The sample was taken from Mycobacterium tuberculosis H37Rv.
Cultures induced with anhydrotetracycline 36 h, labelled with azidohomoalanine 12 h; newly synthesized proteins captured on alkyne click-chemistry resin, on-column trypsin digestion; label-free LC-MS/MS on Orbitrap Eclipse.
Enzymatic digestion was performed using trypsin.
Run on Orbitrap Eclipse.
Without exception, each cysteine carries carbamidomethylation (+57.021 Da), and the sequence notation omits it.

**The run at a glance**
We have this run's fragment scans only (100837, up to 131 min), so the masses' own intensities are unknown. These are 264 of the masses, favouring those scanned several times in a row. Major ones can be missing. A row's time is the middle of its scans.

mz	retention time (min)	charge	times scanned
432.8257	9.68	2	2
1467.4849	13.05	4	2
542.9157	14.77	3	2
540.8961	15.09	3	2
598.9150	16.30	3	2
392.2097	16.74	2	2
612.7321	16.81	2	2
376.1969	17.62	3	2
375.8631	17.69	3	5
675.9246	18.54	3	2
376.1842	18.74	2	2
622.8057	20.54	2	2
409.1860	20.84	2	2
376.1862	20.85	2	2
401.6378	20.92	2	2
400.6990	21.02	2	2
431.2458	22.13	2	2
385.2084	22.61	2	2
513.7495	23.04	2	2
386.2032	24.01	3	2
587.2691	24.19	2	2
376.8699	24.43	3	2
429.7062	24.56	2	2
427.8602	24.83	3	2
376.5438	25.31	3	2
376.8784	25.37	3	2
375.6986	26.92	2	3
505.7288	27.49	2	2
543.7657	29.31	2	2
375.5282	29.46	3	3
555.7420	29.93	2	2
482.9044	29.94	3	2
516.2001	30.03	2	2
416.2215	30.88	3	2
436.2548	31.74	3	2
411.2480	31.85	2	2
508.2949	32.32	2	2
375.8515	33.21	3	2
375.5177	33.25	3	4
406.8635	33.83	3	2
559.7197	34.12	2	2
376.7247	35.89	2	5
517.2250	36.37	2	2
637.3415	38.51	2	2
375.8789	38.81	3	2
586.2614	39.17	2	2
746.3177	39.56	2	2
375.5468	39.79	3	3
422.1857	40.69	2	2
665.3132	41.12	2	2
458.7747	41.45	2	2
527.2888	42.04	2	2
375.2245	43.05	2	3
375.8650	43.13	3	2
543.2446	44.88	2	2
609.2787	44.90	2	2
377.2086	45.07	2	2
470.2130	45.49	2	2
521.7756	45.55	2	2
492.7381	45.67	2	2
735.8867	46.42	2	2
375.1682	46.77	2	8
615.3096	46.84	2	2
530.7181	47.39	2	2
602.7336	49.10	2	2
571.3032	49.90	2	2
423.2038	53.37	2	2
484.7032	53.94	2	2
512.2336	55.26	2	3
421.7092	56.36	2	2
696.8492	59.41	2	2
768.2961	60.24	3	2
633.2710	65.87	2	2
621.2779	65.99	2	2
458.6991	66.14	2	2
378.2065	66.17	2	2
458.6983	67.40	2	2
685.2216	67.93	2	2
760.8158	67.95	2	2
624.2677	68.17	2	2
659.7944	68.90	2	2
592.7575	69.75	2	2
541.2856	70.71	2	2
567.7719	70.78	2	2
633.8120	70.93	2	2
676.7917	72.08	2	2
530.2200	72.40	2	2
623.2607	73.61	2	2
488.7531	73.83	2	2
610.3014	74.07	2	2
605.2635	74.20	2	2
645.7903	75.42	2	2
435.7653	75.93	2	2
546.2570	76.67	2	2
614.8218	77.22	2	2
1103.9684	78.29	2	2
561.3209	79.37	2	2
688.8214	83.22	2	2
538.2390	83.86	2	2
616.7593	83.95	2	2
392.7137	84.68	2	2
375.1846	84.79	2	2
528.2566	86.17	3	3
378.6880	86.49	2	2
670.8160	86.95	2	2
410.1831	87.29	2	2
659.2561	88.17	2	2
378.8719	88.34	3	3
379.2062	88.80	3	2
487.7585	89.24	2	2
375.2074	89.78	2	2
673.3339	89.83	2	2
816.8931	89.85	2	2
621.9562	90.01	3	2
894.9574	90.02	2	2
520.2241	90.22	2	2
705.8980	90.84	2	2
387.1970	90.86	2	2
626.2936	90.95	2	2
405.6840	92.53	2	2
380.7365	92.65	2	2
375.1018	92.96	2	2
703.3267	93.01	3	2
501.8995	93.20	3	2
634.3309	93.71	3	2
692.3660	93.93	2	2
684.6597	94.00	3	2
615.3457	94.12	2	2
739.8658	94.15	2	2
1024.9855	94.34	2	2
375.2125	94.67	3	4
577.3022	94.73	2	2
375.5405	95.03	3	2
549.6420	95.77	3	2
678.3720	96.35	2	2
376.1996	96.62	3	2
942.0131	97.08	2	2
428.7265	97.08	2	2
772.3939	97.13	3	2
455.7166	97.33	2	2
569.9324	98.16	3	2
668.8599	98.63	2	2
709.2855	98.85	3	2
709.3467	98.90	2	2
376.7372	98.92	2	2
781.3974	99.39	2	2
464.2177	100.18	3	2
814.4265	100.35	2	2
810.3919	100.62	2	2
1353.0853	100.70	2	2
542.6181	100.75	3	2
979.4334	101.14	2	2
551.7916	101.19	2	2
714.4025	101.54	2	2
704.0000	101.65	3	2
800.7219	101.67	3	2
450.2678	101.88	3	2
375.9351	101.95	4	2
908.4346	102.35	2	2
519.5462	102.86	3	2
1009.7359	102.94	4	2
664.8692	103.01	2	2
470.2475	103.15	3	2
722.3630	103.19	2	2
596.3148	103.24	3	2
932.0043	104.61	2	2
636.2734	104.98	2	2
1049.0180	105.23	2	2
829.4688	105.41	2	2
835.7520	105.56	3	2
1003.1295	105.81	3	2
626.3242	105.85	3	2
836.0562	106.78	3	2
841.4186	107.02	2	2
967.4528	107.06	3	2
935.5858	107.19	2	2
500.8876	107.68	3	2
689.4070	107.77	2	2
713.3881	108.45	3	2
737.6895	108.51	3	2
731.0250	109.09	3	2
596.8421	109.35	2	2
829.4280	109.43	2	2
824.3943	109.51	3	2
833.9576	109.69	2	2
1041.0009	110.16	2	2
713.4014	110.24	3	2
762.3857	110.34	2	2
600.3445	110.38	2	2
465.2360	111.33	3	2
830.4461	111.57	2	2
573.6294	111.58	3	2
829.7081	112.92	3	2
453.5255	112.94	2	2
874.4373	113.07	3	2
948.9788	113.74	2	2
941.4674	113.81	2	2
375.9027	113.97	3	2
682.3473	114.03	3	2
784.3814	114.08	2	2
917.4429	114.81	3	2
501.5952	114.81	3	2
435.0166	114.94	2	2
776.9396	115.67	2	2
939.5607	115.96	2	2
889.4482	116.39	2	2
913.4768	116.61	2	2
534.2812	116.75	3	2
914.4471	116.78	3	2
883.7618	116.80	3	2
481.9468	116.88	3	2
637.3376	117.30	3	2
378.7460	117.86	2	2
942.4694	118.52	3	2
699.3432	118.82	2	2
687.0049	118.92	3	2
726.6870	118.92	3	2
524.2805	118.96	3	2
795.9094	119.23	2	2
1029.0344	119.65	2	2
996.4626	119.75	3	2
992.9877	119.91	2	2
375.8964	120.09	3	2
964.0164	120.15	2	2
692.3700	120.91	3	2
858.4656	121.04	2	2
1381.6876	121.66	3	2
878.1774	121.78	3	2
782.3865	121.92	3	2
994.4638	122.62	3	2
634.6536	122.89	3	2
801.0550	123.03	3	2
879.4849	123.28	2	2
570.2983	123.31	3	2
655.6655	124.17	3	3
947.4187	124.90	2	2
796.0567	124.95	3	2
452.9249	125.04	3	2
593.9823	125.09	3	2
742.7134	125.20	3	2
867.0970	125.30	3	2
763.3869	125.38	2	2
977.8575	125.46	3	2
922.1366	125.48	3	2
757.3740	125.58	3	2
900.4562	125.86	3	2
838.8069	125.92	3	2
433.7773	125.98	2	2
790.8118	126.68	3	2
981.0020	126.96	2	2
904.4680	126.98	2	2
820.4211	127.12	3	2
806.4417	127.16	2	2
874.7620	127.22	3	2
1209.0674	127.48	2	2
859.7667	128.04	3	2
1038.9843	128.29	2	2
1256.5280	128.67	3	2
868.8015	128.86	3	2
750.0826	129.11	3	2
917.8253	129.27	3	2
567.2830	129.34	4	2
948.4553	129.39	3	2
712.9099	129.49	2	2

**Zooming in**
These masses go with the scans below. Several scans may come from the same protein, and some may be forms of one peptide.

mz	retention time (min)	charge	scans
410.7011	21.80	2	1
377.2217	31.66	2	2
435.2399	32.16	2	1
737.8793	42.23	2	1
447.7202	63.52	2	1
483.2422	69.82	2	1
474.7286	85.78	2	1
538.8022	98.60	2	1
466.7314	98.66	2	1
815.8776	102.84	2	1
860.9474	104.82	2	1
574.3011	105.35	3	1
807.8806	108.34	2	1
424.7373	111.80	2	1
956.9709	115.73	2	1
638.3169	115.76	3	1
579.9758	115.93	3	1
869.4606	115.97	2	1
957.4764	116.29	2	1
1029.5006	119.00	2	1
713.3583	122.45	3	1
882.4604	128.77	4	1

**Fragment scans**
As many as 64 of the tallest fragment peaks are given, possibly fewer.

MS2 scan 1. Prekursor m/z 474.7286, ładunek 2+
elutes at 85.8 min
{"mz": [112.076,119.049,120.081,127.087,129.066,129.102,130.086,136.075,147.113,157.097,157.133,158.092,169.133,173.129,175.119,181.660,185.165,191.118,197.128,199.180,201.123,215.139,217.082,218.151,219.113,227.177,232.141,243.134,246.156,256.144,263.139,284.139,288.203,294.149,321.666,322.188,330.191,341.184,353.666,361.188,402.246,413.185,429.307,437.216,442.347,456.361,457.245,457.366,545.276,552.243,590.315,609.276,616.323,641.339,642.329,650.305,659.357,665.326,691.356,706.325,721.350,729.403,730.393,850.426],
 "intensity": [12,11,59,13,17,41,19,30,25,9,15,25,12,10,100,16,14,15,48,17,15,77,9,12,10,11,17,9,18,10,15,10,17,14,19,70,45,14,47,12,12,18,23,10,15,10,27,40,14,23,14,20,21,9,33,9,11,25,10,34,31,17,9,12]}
Match: EIPWEM(ox)K, 95%
Source protein: Acetoacetate decarboxylase (Rv3519, O53564)
Peak labels: a_2 (215.14), y_5^2 (353.67), y_1-18 (129.10), y_5 (706.33), y_5-64 (642.33), y_1 (147.11), y_4 (609.28), y_5-64^2 (321.67), y_1-17 (130.09), y_2 (294.15), y_4-64 (545.28), b_2 (243.13)

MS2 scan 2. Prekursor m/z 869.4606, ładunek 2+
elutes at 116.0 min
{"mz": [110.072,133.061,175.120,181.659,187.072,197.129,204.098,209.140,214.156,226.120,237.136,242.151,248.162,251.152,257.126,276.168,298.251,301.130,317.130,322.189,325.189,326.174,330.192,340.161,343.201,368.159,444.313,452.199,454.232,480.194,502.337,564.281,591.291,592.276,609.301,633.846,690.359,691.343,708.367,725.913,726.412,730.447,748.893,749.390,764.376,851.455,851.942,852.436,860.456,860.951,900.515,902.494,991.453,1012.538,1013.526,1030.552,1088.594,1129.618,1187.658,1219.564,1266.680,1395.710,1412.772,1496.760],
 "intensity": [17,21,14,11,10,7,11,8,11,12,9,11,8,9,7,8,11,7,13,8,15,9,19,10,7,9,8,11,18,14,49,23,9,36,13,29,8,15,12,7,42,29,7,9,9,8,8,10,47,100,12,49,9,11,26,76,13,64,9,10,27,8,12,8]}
Match: QLTEHVQGDIDLITR, 99%
Source protein: Iron-dependent repressor IdeR (ideR, P9WMH1)
Peak labels: precursor-17^2 (860.95), y_9 (1030.55), y_10 (1129.62), y_4 (502.34), y_8 (902.49), precursor-18^2 (860.46), b_5-17 (592.28), y_6 (730.45), y_11^2 (633.85), y_11 (1266.68), y_9-17 (1013.53), b_4-18 (454.23), immonium H (110.07), b_6-17 (691.34), b_3-18 (325.19), y_1 (175.12), b_5 (609.30), b_6 (708.37), b_2 (242.15), y_9-18 (1012.54), a_2 (214.16), b_11-17 (1219.56), internal TEH (368.16), internal HV (237.14), b_5-18 (591.29), b_3-17 (326.17), b_9-17 (991.45), y_13^2 iso1 (749.39), y_13 (1496.76), y_12 (1395.71), internal HV-28 (209.14), b_6-18 (690.36), y_2 (276.17), y_13^2 (748.89), b_3 (343.20)

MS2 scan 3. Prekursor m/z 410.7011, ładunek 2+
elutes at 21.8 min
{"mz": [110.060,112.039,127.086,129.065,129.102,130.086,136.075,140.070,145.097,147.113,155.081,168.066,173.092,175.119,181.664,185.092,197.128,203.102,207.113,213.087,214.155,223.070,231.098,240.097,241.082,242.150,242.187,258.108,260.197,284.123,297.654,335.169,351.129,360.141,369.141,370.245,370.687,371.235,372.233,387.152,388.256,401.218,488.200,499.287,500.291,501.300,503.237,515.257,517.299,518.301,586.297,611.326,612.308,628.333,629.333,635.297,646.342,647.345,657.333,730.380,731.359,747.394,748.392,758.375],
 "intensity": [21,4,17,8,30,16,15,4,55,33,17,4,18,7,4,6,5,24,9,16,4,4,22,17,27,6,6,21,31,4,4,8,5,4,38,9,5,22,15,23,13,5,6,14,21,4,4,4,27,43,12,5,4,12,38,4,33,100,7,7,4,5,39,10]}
Match: YAANPER, 90%
Source protein: Conserved protein (Rv0340, O33270)
Peak labels: immonium Y (136.08), y_5 (586.30), a_2 (207.11), y_6 (657.33), y_1 (175.12), y_3 (401.22), y_4 (515.26)
Probably mixed in: ATEEQLK [z=2] - y_1 (147.11), b_2 (173.09), y_2 (260.20), y_3 (388.26), y_4 (517.30), y_5 (646.34), y_6 (747.39)

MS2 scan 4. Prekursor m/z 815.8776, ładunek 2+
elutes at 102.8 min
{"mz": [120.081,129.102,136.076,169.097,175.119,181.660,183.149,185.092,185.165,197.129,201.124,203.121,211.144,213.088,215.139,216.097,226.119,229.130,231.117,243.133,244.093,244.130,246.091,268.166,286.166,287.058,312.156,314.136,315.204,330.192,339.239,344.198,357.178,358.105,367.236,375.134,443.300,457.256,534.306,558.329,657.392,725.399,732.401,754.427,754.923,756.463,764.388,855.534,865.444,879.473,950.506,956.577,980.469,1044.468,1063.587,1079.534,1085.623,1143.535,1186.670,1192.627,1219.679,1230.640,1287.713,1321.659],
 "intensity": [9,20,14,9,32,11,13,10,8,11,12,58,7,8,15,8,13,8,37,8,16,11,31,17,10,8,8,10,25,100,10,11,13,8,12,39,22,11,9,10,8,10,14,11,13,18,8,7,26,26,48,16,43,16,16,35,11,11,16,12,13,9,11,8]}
Match: MNELVDTTEM(ox)YLR, 90%
Source protein: Iron-dependent repressor IdeR (ideR, P9WMH1)
Peak labels: y_8-64 (980.47), b_3 (375.13), y_9-64 (1079.53), y_1 (175.12), b_2 (246.09), y_7-64 (865.44), y_8 (1044.47), immonium Y (136.08), y_10-64 (1192.63), y_9 (1143.54), y_4-64 (534.31), b_3-17 (358.11), y_11-64 (1321.66)
Probably mixed in: MVLTTETVVVDKPAK [z=2] - b_2 (231.12), y_3 (315.20), b_3 (344.20), y_4 (443.30), y_5 (558.33), y_6 (657.39), y_7 (756.46), y_8 (855.53), y_9 (956.58), y_10 (1085.62), y_11 (1186.67), y_12 (1287.71)

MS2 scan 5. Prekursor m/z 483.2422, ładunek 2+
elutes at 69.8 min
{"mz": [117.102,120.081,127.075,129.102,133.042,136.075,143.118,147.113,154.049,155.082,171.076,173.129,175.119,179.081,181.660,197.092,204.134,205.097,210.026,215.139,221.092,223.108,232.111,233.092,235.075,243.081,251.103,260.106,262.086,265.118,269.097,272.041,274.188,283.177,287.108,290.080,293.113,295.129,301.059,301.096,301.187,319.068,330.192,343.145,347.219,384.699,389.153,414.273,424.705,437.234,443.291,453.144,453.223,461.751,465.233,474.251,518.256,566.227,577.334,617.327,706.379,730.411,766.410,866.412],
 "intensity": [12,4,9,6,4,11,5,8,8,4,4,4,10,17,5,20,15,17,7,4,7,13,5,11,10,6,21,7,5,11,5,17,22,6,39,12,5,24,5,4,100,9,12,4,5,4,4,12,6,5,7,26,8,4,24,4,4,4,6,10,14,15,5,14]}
Match: VCEYLPGK, 99%
Source protein: Acetoacetate decarboxylase (Rv3519, O53564)
Peak labels: y_3 (301.19), internal CEY (453.14), y_2 (204.13), y_6 (706.38), y_7 (866.41), y_4 (414.27), immonium Y (136.08), y_1 (147.11), b_2 (260.11), y_5 (577.33), y_1-18 (129.10), y_3-18 (283.18), y_7-18^2 (424.71), a_2 (232.11), b_3 (389.15), immonium C(cam) (133.04), internal CEYL (566.23)

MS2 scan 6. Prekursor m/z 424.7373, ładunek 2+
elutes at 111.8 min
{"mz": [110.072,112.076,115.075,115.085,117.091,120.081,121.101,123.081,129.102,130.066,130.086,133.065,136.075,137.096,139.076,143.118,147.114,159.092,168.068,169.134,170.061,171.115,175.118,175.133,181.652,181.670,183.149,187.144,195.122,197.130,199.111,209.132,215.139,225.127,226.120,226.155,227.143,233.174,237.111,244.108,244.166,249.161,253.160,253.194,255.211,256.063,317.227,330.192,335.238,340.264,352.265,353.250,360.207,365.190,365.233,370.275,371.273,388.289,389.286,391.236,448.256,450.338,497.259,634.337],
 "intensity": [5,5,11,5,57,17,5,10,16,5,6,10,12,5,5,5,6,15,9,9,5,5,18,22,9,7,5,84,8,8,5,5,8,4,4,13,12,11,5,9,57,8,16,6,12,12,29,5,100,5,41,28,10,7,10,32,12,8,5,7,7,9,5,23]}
Match: TIWGFPK, 99%
Source protein: Acetoacetate decarboxylase (Rv3519, O53564)
Peak labels: a_2 (187.14), y_2 (244.17), y_5 (634.34), immonium F (120.08), y_1-18 (129.10), immonium W (159.09), y_2-18 (226.16), y_2-17 (227.14), b_2 (215.14), b_2-18 (197.13), y_3 (391.24), y_4 (448.26), y_1 (147.11), y_1-17 (130.09)

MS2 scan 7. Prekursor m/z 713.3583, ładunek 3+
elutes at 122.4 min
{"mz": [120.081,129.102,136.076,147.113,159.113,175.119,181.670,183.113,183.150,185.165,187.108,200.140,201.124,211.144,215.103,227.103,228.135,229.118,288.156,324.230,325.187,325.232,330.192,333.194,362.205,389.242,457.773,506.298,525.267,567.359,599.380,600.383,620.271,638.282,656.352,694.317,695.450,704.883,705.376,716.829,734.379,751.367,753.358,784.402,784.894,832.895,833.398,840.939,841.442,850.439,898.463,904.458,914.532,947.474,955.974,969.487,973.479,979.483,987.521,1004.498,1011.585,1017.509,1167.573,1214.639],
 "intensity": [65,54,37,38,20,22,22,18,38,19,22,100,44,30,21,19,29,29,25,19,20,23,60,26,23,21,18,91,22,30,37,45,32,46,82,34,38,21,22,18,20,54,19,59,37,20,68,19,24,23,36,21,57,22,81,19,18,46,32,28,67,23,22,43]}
Match: NLDDITTDEIRDIVYTNK, 90%
Source protein: (3R)-3-[(carboxymethyl)amino]fatty acid oxygenase/decarboxylase (Rv0097, P9WG83)
Peak labels: a_2 (200.14), y_16^2 (955.97), y_13^2 (784.40), y_1-18 (129.10), y_1 (147.11), immonium Y (136.08), y_15^2 (898.46), b_2 (228.14), y_14^2 iso1 (841.44), y_3 (362.21), y_16-17^2 (947.47), y_4 (525.27), y_14^2 (840.94)

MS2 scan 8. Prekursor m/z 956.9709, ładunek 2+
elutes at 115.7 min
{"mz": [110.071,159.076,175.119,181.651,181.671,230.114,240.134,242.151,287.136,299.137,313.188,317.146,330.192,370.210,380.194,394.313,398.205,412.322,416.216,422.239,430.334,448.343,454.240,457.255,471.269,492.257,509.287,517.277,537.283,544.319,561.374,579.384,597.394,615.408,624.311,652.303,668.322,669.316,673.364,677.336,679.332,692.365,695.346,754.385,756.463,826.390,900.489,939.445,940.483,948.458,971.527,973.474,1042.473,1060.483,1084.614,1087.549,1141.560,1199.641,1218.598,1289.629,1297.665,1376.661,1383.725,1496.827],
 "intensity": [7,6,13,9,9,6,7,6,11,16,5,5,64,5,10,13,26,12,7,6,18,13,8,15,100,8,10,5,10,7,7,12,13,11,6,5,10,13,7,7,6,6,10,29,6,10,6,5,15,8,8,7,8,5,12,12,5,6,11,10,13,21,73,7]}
Match: TANLHSAMFSVPADPAQR, 99%
Source protein: Acetoacetate decarboxylase (Rv3519, O53564)
Peak labels: y_4 (471.27), y_7 (754.39), y_13 (1376.66), y_9 (940.48), y_1 (175.12), y_10 (1087.55), b_3 (287.14), y_11 (1218.60), b_8 (826.39), a_5 (509.29), b_5 (537.28), y_12 (1289.63), b_7 (695.35), y_4-17 (454.24), precursor-17^2 (948.46), b_10-18 (1042.47), b_7-18 (677.34), immonium H (110.07), b_6 (624.31), b_11-18 (1141.56), b_10 (1060.48)
Probably mixed in: SAASVLPSDLANLEQAGLR [z=2] - b_2 (159.08), b_3 (230.11), b_4 (317.15), b_5 (416.22), y_5 (544.32), y_6 (673.36), y_8 (900.49), y_9 (971.53), y_10 (1084.61), y_11 (1199.64), y_13 (1383.73)

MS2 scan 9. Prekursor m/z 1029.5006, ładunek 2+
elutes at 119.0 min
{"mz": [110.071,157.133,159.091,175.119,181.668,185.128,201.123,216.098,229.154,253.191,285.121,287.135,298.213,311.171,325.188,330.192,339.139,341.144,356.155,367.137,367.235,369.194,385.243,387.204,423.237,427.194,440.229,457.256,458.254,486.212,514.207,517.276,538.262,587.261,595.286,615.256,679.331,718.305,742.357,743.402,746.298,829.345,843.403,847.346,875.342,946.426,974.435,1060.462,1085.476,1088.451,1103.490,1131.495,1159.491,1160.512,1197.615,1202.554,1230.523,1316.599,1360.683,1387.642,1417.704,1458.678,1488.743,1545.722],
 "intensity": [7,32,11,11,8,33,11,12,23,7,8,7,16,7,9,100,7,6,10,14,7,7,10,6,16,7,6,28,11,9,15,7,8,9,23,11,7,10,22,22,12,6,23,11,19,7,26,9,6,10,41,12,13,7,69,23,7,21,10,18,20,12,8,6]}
Match: ALLSQSAANVEMTFGDGHPI, 99%
Source protein: Acetoacetate decarboxylase (Rv3519, O53564)
Peak labels: b_12-18 (1197.62), y_10 (1103.49), b_2 (185.13), a_2 (157.13), y_9 (974.44), y_11 (1202.55), y_8 (843.40), y_6 (595.29), y_2 (229.15), y_7 (742.36), y_12 (1316.60), y_13 (1387.64), y_4 (423.24), b_3 (298.21), internal GDGH (367.14), internal SQ (216.10), y_14 (1458.68), b_4 (385.24), y_5 (538.26), b_4-18 (367.24), immonium H (110.07), internal QSA (287.14), y_10-18 (1085.48), y_15 (1545.72)
Probably mixed in: LSWLAAGYPEEVPGVTVDR [z=2] - y_1 (175.12), b_2 (201.12), b_3 (387.20), y_12 (1360.68), y_13 (1417.70), y_14 (1488.74)

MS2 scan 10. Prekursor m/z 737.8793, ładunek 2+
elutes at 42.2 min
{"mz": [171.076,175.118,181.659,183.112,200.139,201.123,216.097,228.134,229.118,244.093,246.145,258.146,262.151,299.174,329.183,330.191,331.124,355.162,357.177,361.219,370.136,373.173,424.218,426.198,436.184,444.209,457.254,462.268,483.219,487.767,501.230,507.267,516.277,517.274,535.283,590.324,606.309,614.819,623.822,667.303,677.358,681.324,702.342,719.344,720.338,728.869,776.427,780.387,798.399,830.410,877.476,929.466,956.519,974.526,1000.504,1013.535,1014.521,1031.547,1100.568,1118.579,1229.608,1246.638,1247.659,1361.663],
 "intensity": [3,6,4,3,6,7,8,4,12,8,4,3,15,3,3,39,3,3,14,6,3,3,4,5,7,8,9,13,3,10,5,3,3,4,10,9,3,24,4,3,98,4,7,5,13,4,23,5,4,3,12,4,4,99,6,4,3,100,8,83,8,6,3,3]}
Match: LDQSGPTVSQTVSR, 99%
Source protein: Iron-dependent repressor IdeR (ideR, P9WMH1)
Peak labels: y_10 (1031.55), y_9 (974.53), y_6 (677.36), y_11 (1118.58), y_12-18^2 (614.82), y_7 (776.43), y_2 (262.15), b_3 (357.18), y_4 (462.27), y_8 (877.48), b_2 (229.12), y_9^2 (487.77), y_5 (590.32), b_4 (444.21), internal DQ (244.09), internal QS (216.10), y_12-17 (1229.61), y_11-18 (1100.57), a_2 (201.12), y_1 (175.12), y_3 (361.22), y_12 (1246.64), b_5 (501.23), b_4-18 (426.20), b_8-18 (780.39), y_12^2 (623.82), precursor-18^2 (728.87), b_8 (798.40), y_9-18 (956.52), y_10-18 (1013.54), a_3 (329.18), y_10-18^2 (507.27), b_5-18 (483.22), y_10-17 (1014.52), internal DQS (331.12), y_13 (1361.66), y_10^2 (516.28)

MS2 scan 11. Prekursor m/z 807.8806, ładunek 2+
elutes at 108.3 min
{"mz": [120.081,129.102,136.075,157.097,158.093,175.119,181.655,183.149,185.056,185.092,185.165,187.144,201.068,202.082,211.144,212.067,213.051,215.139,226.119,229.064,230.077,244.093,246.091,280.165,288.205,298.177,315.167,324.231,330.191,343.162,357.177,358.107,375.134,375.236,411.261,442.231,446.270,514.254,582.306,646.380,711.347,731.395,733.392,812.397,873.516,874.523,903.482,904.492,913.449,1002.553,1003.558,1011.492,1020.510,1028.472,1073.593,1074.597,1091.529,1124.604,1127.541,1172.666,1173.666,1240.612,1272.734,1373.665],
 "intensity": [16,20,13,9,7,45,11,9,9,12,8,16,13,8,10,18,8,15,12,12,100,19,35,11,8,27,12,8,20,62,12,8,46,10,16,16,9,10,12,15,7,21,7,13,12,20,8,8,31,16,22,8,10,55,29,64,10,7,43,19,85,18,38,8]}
Against scan 4, this peptide measures about 15.99 Da lighter. Shared peaks include that scan's b_2, b_3 and y_1. Moved by the same mass: scan 4's y_8 to 1028.47, y_9 to 1127.54.
Match: MNELVDTTEMYLR, 99%
Source protein: Iron-dependent repressor IdeR (ideR, P9WMH1)
Peak labels: y_8 (1028.47), b_3 (375.13), y_1 (175.12), y_9 (1127.54), b_2 (246.09), y_7 (913.45), y_10 (1240.61), y_6 (812.40), immonium Y (136.08), internal NEL (357.18), b_2-17 (229.06), y_4 (582.31), b_3-17 (358.11), y_2 (288.21), y_5 (711.35), y_1-17 (158.09)
Probably mixed in: DNIVVAENLSIASLR [z=2] - b_2 (230.08), b_3 (343.16), y_3 (375.24), b_4 (442.23), y_4 (446.27), y_8 (873.52), y_9 (1002.55), y_10 (1073.59), y_11 (1172.67)

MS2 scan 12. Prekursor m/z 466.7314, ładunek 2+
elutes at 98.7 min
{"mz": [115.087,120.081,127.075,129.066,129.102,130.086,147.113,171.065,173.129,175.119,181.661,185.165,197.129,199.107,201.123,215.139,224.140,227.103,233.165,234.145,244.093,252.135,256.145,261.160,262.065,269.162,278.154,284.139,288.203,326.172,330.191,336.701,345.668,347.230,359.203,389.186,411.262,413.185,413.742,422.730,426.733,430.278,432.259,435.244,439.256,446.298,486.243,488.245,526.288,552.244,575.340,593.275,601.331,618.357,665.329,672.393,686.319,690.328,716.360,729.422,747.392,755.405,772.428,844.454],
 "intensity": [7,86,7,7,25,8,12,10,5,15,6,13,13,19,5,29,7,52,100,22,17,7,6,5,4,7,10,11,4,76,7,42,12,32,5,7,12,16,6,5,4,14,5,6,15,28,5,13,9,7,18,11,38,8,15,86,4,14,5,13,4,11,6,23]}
Against scan 1, the neutral mass is about 15.99 Da lighter. Recurring here: scan 1's y_1. Moved by the same mass, divided by the ion's charge: that scan's y_2 to 278.15, y_4 to 593.28, y_5 to 690.33, y_5^2 to 345.67.
Match: EIPWEMK, 90%
Source protein: Acetoacetate decarboxylase (Rv3519, O53564)
Peak labels: a_2 (215.14), y_1-18 (129.10), y_5 (690.33), y_1 (147.11), y_5^2 (345.67), y_4 (593.28), y_2 (278.15), y_1-17 (130.09), y_3-18 (389.19)
Probably mixed in: FIPEVLSK [z=2] - y_2 (234.15), b_2 (261.16), y_3 (347.23), y_4 (446.30), y_5 (575.34), y_6 (672.39)

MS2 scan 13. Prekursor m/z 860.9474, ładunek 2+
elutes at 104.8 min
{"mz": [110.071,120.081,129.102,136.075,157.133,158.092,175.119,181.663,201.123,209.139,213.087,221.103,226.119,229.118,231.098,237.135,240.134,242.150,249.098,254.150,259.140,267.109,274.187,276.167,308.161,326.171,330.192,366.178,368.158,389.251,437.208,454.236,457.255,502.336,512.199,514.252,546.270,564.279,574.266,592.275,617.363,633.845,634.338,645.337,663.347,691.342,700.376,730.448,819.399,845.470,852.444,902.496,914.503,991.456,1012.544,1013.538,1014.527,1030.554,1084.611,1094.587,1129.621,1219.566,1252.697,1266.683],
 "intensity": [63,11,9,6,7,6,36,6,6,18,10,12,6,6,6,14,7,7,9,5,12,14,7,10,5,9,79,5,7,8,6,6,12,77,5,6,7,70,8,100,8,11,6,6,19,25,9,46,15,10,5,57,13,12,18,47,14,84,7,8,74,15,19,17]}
Relative to scan 2, this peptide measures about 17.03 Da lighter. Shared peaks include scan 2's y_2, y_4, y_6, y_8, y_9, y_10, y_11 and y_11^2. Moved by the same mass: that scan's b_3 to 326.17, b_5 to 592.28, b_6 to 691.34.
Match: (pyro)-QLTEHVQGDIDLITR, 99%
Source protein: Iron-dependent repressor IdeR (ideR, P9WMH1)
Peak labels: b_5 (592.28), y_9 (1030.55), y_4 (502.34), y_10 (1129.62), a_5 (564.28), immonium H (110.07), y_8 (902.50), y_6 (730.45), y_1 (175.12), b_6 (691.34), a_6 (663.35), y_9-18 (1012.54), internal HV-28 (209.14), y_11 (1266.68), b_11 (1219.57), b_7 (819.40), internal EH (267.11), internal HV (237.14), b_9 (991.46), y_2-17 (259.14), y_11^2 (633.85), y_2 (276.17), y_7 (845.47), internal TE-18 (213.09), internal EH-18 (249.10), b_3 (326.17), y_5 (617.36), b_5-18 (574.27), y_3 (389.25), internal TEH (368.16), y_1-17 (158.09), internal DI-28 (201.12), b_4-18 (437.21), internal DI (229.12), internal TE (231.10), b_3-18 (308.16), internal EHV (366.18)

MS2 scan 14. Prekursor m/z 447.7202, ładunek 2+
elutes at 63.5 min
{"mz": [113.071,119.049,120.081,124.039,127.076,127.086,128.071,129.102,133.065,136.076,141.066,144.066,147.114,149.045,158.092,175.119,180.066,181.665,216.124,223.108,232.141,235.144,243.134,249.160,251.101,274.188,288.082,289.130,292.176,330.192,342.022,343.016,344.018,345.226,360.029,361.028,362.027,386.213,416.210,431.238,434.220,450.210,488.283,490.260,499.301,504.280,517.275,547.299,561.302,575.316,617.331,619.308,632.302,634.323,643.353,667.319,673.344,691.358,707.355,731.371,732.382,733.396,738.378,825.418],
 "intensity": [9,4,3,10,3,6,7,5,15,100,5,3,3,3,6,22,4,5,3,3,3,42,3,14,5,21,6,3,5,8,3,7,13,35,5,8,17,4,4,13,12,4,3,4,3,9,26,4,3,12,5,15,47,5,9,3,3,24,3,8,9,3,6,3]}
Match: YVDGDLGR, 99%
Source protein: Acetoacetate decarboxylase (Rv3519, O53564)
Peak labels: immonium Y (136.08), y_6 (632.30), a_2 (235.14), y_3 (345.23), y_5 (517.28), y_1 (175.12), y_7 (731.37), y_1-17 (158.09), internal DGD (288.08), y_2 (232.14)

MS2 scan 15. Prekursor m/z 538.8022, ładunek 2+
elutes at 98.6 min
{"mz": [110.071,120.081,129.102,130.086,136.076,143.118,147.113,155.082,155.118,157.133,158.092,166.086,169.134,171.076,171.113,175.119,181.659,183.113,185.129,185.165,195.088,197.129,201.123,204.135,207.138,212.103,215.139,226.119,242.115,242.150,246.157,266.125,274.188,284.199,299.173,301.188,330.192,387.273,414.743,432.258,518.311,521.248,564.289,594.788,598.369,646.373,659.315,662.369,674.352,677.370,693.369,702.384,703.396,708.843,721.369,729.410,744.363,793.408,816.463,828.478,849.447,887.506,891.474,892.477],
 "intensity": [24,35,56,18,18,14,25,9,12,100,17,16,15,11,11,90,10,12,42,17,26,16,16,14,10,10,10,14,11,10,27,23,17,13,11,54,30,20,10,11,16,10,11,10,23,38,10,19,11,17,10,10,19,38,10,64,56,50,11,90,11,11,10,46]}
Match: AIVM(ox)QMLVR, 95%
Source protein: Acetoacetate decarboxylase (Rv3519, O53564)
Peak labels: a_2 (157.13), y_1 (175.12), y_7-64 (828.48), y_6-64 (729.41), y_6 (793.41), y_7 (892.48), b_2 (185.13), y_5 (646.37), y_3 (387.27), y_2 (274.19), y_1-17 (158.09), y_4 (518.31), b_3 (284.20)

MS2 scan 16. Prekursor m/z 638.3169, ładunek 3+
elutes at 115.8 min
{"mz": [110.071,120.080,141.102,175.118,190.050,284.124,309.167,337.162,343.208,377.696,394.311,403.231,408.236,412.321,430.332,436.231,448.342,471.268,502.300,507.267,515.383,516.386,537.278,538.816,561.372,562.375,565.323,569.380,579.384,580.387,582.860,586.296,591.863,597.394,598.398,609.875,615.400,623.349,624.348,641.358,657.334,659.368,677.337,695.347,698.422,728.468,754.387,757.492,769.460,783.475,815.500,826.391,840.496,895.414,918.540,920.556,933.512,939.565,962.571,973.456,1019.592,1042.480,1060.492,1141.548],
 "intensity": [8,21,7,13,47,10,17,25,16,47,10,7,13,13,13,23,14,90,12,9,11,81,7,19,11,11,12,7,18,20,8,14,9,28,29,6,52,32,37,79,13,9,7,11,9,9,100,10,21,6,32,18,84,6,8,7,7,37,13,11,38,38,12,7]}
Same neutral mass as scan 8, at another charge and at about the same time. Shared peaks include that scan's b_5, b_7, b_8, b_10, y_1, y_4 and y_7.
Match: TANLHSAMFSVPADPAQR, 99%
Source protein: Acetoacetate decarboxylase (Rv3519, O53564)
Peak labels: y_7 (754.39), y_4 (471.27), y_7^2 (377.70), b_10-18 (1042.48), immonium F (120.08), b_8 (826.39), y_5 (586.30), y_6 (657.33), y_1 (175.12), b_10 (1060.49), b_7 (695.35), b_9 (973.46), internal PAD (284.12), immonium H (110.07), b_7-18 (677.34), b_5 (537.28), b_11-18 (1141.55)
Probably mixed in: GAAHVAAELIPAR [z=2] - b_4 (337.16), y_3 (343.21), b_5 (436.23), b_6 (507.27), y_5 (569.38), y_6 (698.42), y_7 (769.46), y_8 (840.50), b_10 (933.51), y_9 (939.57)

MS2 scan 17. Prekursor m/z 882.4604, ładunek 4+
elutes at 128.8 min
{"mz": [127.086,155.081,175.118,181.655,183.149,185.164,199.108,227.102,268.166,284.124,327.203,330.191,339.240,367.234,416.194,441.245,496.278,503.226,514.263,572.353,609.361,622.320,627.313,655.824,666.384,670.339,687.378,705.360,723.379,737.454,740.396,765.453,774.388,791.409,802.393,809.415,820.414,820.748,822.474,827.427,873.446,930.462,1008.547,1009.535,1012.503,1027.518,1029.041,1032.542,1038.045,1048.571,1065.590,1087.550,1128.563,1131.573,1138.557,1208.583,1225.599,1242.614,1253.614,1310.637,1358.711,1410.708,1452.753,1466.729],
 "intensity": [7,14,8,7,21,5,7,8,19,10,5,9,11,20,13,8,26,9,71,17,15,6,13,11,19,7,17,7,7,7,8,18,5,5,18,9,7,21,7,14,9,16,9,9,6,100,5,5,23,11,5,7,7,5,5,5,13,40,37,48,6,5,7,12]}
Match: VLNNPTTSPFGNPIPGLVELGVGPEPGADDANLVR, 99%
Source protein: Iron-dependent repressor IdeR (ideR, P9WMH1)
Peak labels: y_10 (1027.52), y_10^2 (514.26), y_13 (1310.64), b_12 (1242.61), y_12 (1253.61), internal PGLVE (496.28), y_21^2 (1038.05), internal PGLV (367.23), internal IPG (268.17), y_6 (687.38), y_5 (572.35), y_9 (930.46), internal PGLVEL (609.36), b_8 (827.43), internal PG (155.08), b_12-17 (1225.60), y_12^2 (627.31), internal PFGN (416.19), y_15 (1466.73), y_13^2 (655.82), internal GPE (284.12), y_8 (873.45), b_8-18 (809.42), y_1 (175.12), internal PE (227.10), b_7 (740.40), b_4 (441.25), internal PT (199.11), y_14^2 (705.36), b_11 (1128.56), internal PG-28 (127.09), b_14 (1452.75), b_6-17 (622.32), y_11-18 (1138.56), b_3 (327.20), a_2 (185.16), y_21-18^2 (1029.04)

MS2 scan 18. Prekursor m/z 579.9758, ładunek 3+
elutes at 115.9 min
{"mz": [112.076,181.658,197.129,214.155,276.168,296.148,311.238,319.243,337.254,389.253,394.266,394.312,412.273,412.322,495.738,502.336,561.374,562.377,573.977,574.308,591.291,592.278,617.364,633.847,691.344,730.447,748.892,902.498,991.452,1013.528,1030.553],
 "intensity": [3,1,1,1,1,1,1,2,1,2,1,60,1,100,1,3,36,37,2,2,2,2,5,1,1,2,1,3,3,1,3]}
The same neutral mass as scan 2, in a different charge state and at about the same time. Recurring here: that scan's y_2, y_4, y_6, y_8, y_9, y_11^2 and y_13^2.
Match: QLTEHVQGDIDLITR, 90%
Source protein: Iron-dependent repressor IdeR (ideR, P9WMH1)
Peak labels: y_5 (617.36), y_4 (502.34), y_8 (902.50), y_9 (1030.55), b_9-17 (991.45), b_5-18 (591.29), precursor-17^3 (574.31), y_3 (389.25), precursor-18^3 (573.98), y_6 (730.45), b_5-17 (592.28), b_9-18^2 (495.74), b_5-18^2 (296.15), b_6-17 (691.34), y_2 (276.17), y_13^2 (748.89), a_2 (214.16), y_11^2 (633.85), y_9-17 (1013.53)

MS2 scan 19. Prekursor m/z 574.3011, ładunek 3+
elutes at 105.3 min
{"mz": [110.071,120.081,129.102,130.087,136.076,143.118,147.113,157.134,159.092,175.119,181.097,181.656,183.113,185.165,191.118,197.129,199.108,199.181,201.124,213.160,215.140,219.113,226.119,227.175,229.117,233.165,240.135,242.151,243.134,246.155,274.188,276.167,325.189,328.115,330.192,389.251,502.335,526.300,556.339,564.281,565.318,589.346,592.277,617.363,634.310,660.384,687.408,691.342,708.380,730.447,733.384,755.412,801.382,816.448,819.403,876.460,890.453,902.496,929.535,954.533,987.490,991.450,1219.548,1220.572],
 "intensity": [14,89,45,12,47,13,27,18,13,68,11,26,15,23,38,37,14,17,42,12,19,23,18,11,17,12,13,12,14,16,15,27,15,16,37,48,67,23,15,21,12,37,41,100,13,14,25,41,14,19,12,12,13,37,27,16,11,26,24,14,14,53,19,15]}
Same neutral mass as scan 13, at another charge. Shared peaks include that scan's b_9, y_1, y_2, y_3, y_4, y_5, y_6 and y_8.
Match: (pyro)-QLTEHVQGDIDLITR, 99%
Source protein: Iron-dependent repressor IdeR (ideR, P9WMH1)
Peak labels: y_5 (617.36), y_1 (175.12), y_4 (502.34), b_9 (991.45), y_3 (389.25), b_6 (691.34), b_5 (592.28), a_2 (197.13), b_7 (819.40), y_2 (276.17), y_8 (902.50), a_5 (564.28), y_6 (730.45), immonium H (110.07), y_10^2 (565.32)

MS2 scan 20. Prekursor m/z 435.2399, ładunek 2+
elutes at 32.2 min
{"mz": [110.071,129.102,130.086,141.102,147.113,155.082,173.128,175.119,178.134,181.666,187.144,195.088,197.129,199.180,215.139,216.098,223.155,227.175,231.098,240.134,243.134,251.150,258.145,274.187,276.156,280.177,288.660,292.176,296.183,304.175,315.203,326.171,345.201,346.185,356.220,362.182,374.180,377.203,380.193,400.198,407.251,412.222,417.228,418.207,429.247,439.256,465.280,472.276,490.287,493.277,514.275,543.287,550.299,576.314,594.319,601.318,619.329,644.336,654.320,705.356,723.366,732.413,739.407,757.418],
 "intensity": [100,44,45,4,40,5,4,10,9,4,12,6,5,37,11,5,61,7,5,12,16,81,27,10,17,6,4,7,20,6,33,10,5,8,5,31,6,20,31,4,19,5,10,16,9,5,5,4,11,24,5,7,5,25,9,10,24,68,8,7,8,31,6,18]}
Match: HLELTEK, 99%
Source protein: Iron-dependent repressor IdeR (ideR, P9WMH1)
Peak labels: immonium H (110.07), b_2 (251.15), a_2 (223.16), y_1-17 (130.09), y_1-18 (129.10), y_1 (147.11), y_6 (732.41), b_3 (380.19), y_2-18 (258.15), b_5-18 (576.31), y_5 (619.33), b_4 (493.28), y_3 (377.20), y_2 (276.16), internal LE (243.13), internal LT-28 (187.14), y_4 (490.29), internal LT (215.14), y_5-18 (601.32), b_5 (594.32), b_6 (723.37), b_6-18 (705.36), a_4 (465.28), internal LEL (356.22), internal LT-18 (197.13), internal TE (231.10), b_5-18^2 (288.66), y_4-18 (472.28)
Probably mixed in: LLTNNPAK [z=2] - b_2 (227.18), y_3 (315.20), y_4 (429.25), y_5 (543.29), y_6 (644.34), y_7 (757.42)

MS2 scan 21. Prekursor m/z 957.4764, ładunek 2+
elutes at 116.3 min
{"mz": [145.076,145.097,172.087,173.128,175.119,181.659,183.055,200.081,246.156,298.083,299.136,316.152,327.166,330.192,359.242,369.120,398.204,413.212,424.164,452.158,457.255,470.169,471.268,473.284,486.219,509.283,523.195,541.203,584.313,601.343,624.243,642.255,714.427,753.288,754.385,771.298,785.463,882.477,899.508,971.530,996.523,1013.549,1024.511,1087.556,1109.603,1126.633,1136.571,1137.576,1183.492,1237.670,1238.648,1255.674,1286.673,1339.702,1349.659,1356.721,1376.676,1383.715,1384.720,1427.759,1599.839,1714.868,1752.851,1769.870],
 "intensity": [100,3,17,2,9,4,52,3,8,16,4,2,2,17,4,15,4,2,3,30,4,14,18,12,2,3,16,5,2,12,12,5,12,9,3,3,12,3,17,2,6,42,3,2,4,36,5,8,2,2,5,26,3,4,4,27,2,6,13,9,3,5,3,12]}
Match: no peptide assigned

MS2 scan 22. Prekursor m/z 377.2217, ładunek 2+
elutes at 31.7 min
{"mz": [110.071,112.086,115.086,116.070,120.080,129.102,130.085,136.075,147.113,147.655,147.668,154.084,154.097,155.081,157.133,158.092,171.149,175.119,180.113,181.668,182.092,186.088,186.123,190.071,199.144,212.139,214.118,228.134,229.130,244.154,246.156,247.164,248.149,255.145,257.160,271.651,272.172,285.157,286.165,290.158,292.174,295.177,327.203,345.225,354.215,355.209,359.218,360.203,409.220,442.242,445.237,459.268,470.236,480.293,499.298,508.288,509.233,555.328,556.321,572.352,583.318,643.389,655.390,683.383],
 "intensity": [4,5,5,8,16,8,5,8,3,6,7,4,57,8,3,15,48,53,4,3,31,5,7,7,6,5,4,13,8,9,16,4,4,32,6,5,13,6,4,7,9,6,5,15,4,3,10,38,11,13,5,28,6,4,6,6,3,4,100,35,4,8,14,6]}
Match: LGTHVAR, 90%
Source protein: Transmembrane transport protein MmpL14 (mmpL14, A0A655IEZ9)
Peak labels: y_1 (175.12), y_2 (246.16), y_1-17 (158.09), y_3 (345.23), b_4 (409.22), y_2-17 (229.13), b_5 (508.29), immonium R-17 (112.09), immonium H (110.07), a_5 (480.29)

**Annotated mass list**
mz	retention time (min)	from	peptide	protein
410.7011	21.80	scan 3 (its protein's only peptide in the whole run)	YAANPER	Conserved protein (O33270) (rests on one peptide)
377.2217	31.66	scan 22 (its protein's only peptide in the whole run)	LGTHVAR	mmpL14 (rests on one peptide)
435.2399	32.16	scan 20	HLELTEK	ideR
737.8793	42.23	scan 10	LDQSGPTVSQTVSR	ideR
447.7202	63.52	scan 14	YVDGDLGR	Acetoacetate decarboxylase (O53564)
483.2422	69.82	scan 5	VCEYLPGK	Acetoacetate decarboxylase (O53564)
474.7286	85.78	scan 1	EIPWEM(ox)K	Acetoacetate decarboxylase (O53564)
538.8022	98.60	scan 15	AIVM(ox)QMLVR	Acetoacetate decarboxylase (O53564)
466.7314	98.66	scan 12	EIPWEMK	Acetoacetate decarboxylase (O53564)
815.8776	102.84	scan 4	MNELVDTTEM(ox)YLR	ideR
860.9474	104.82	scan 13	(pyro)-QLTEHVQGDIDLITR	ideR
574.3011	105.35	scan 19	(pyro)-QLTEHVQGDIDLITR	ideR
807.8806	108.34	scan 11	MNELVDTTEMYLR	ideR
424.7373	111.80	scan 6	TIWGFPK	Acetoacetate decarboxylase (O53564)
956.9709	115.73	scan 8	TANLHSAMFSVPADPAQR	Acetoacetate decarboxylase (O53564)
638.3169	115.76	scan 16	TANLHSAMFSVPADPAQR	Acetoacetate decarboxylase (O53564)
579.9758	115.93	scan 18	QLTEHVQGDIDLITR	ideR
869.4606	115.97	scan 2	QLTEHVQGDIDLITR	ideR
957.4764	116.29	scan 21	unknown	-
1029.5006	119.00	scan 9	ALLSQSAANVEMTFGDGHPI	Acetoacetate decarboxylase (O53564)
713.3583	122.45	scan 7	NLDDITTDEIRDIVYTNK	Rv0097
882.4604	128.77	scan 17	VLNNPTTSPFGNPIPGLVELGVGPEPGADDANLVR	ideR

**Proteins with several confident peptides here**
- Scans 1, 5, 6, 8, 9, 12, 14, 15 and 16: 7 peptides of Acetoacetate decarboxylase (Rv3519, O53564). These scans cover residues 21-38, 47-71, 117-123, 178-184 and 217-236 of its 236 residues.
- Scans 2, 4, 10, 11, 13, 17, 18, 19 and 20: 5 peptides of Iron-dependent repressor IdeR (ideR, P9WMH1). These scans cover residues 1-13, 34-47, 61-67, 119-153 and 169-183 of its 230 residues.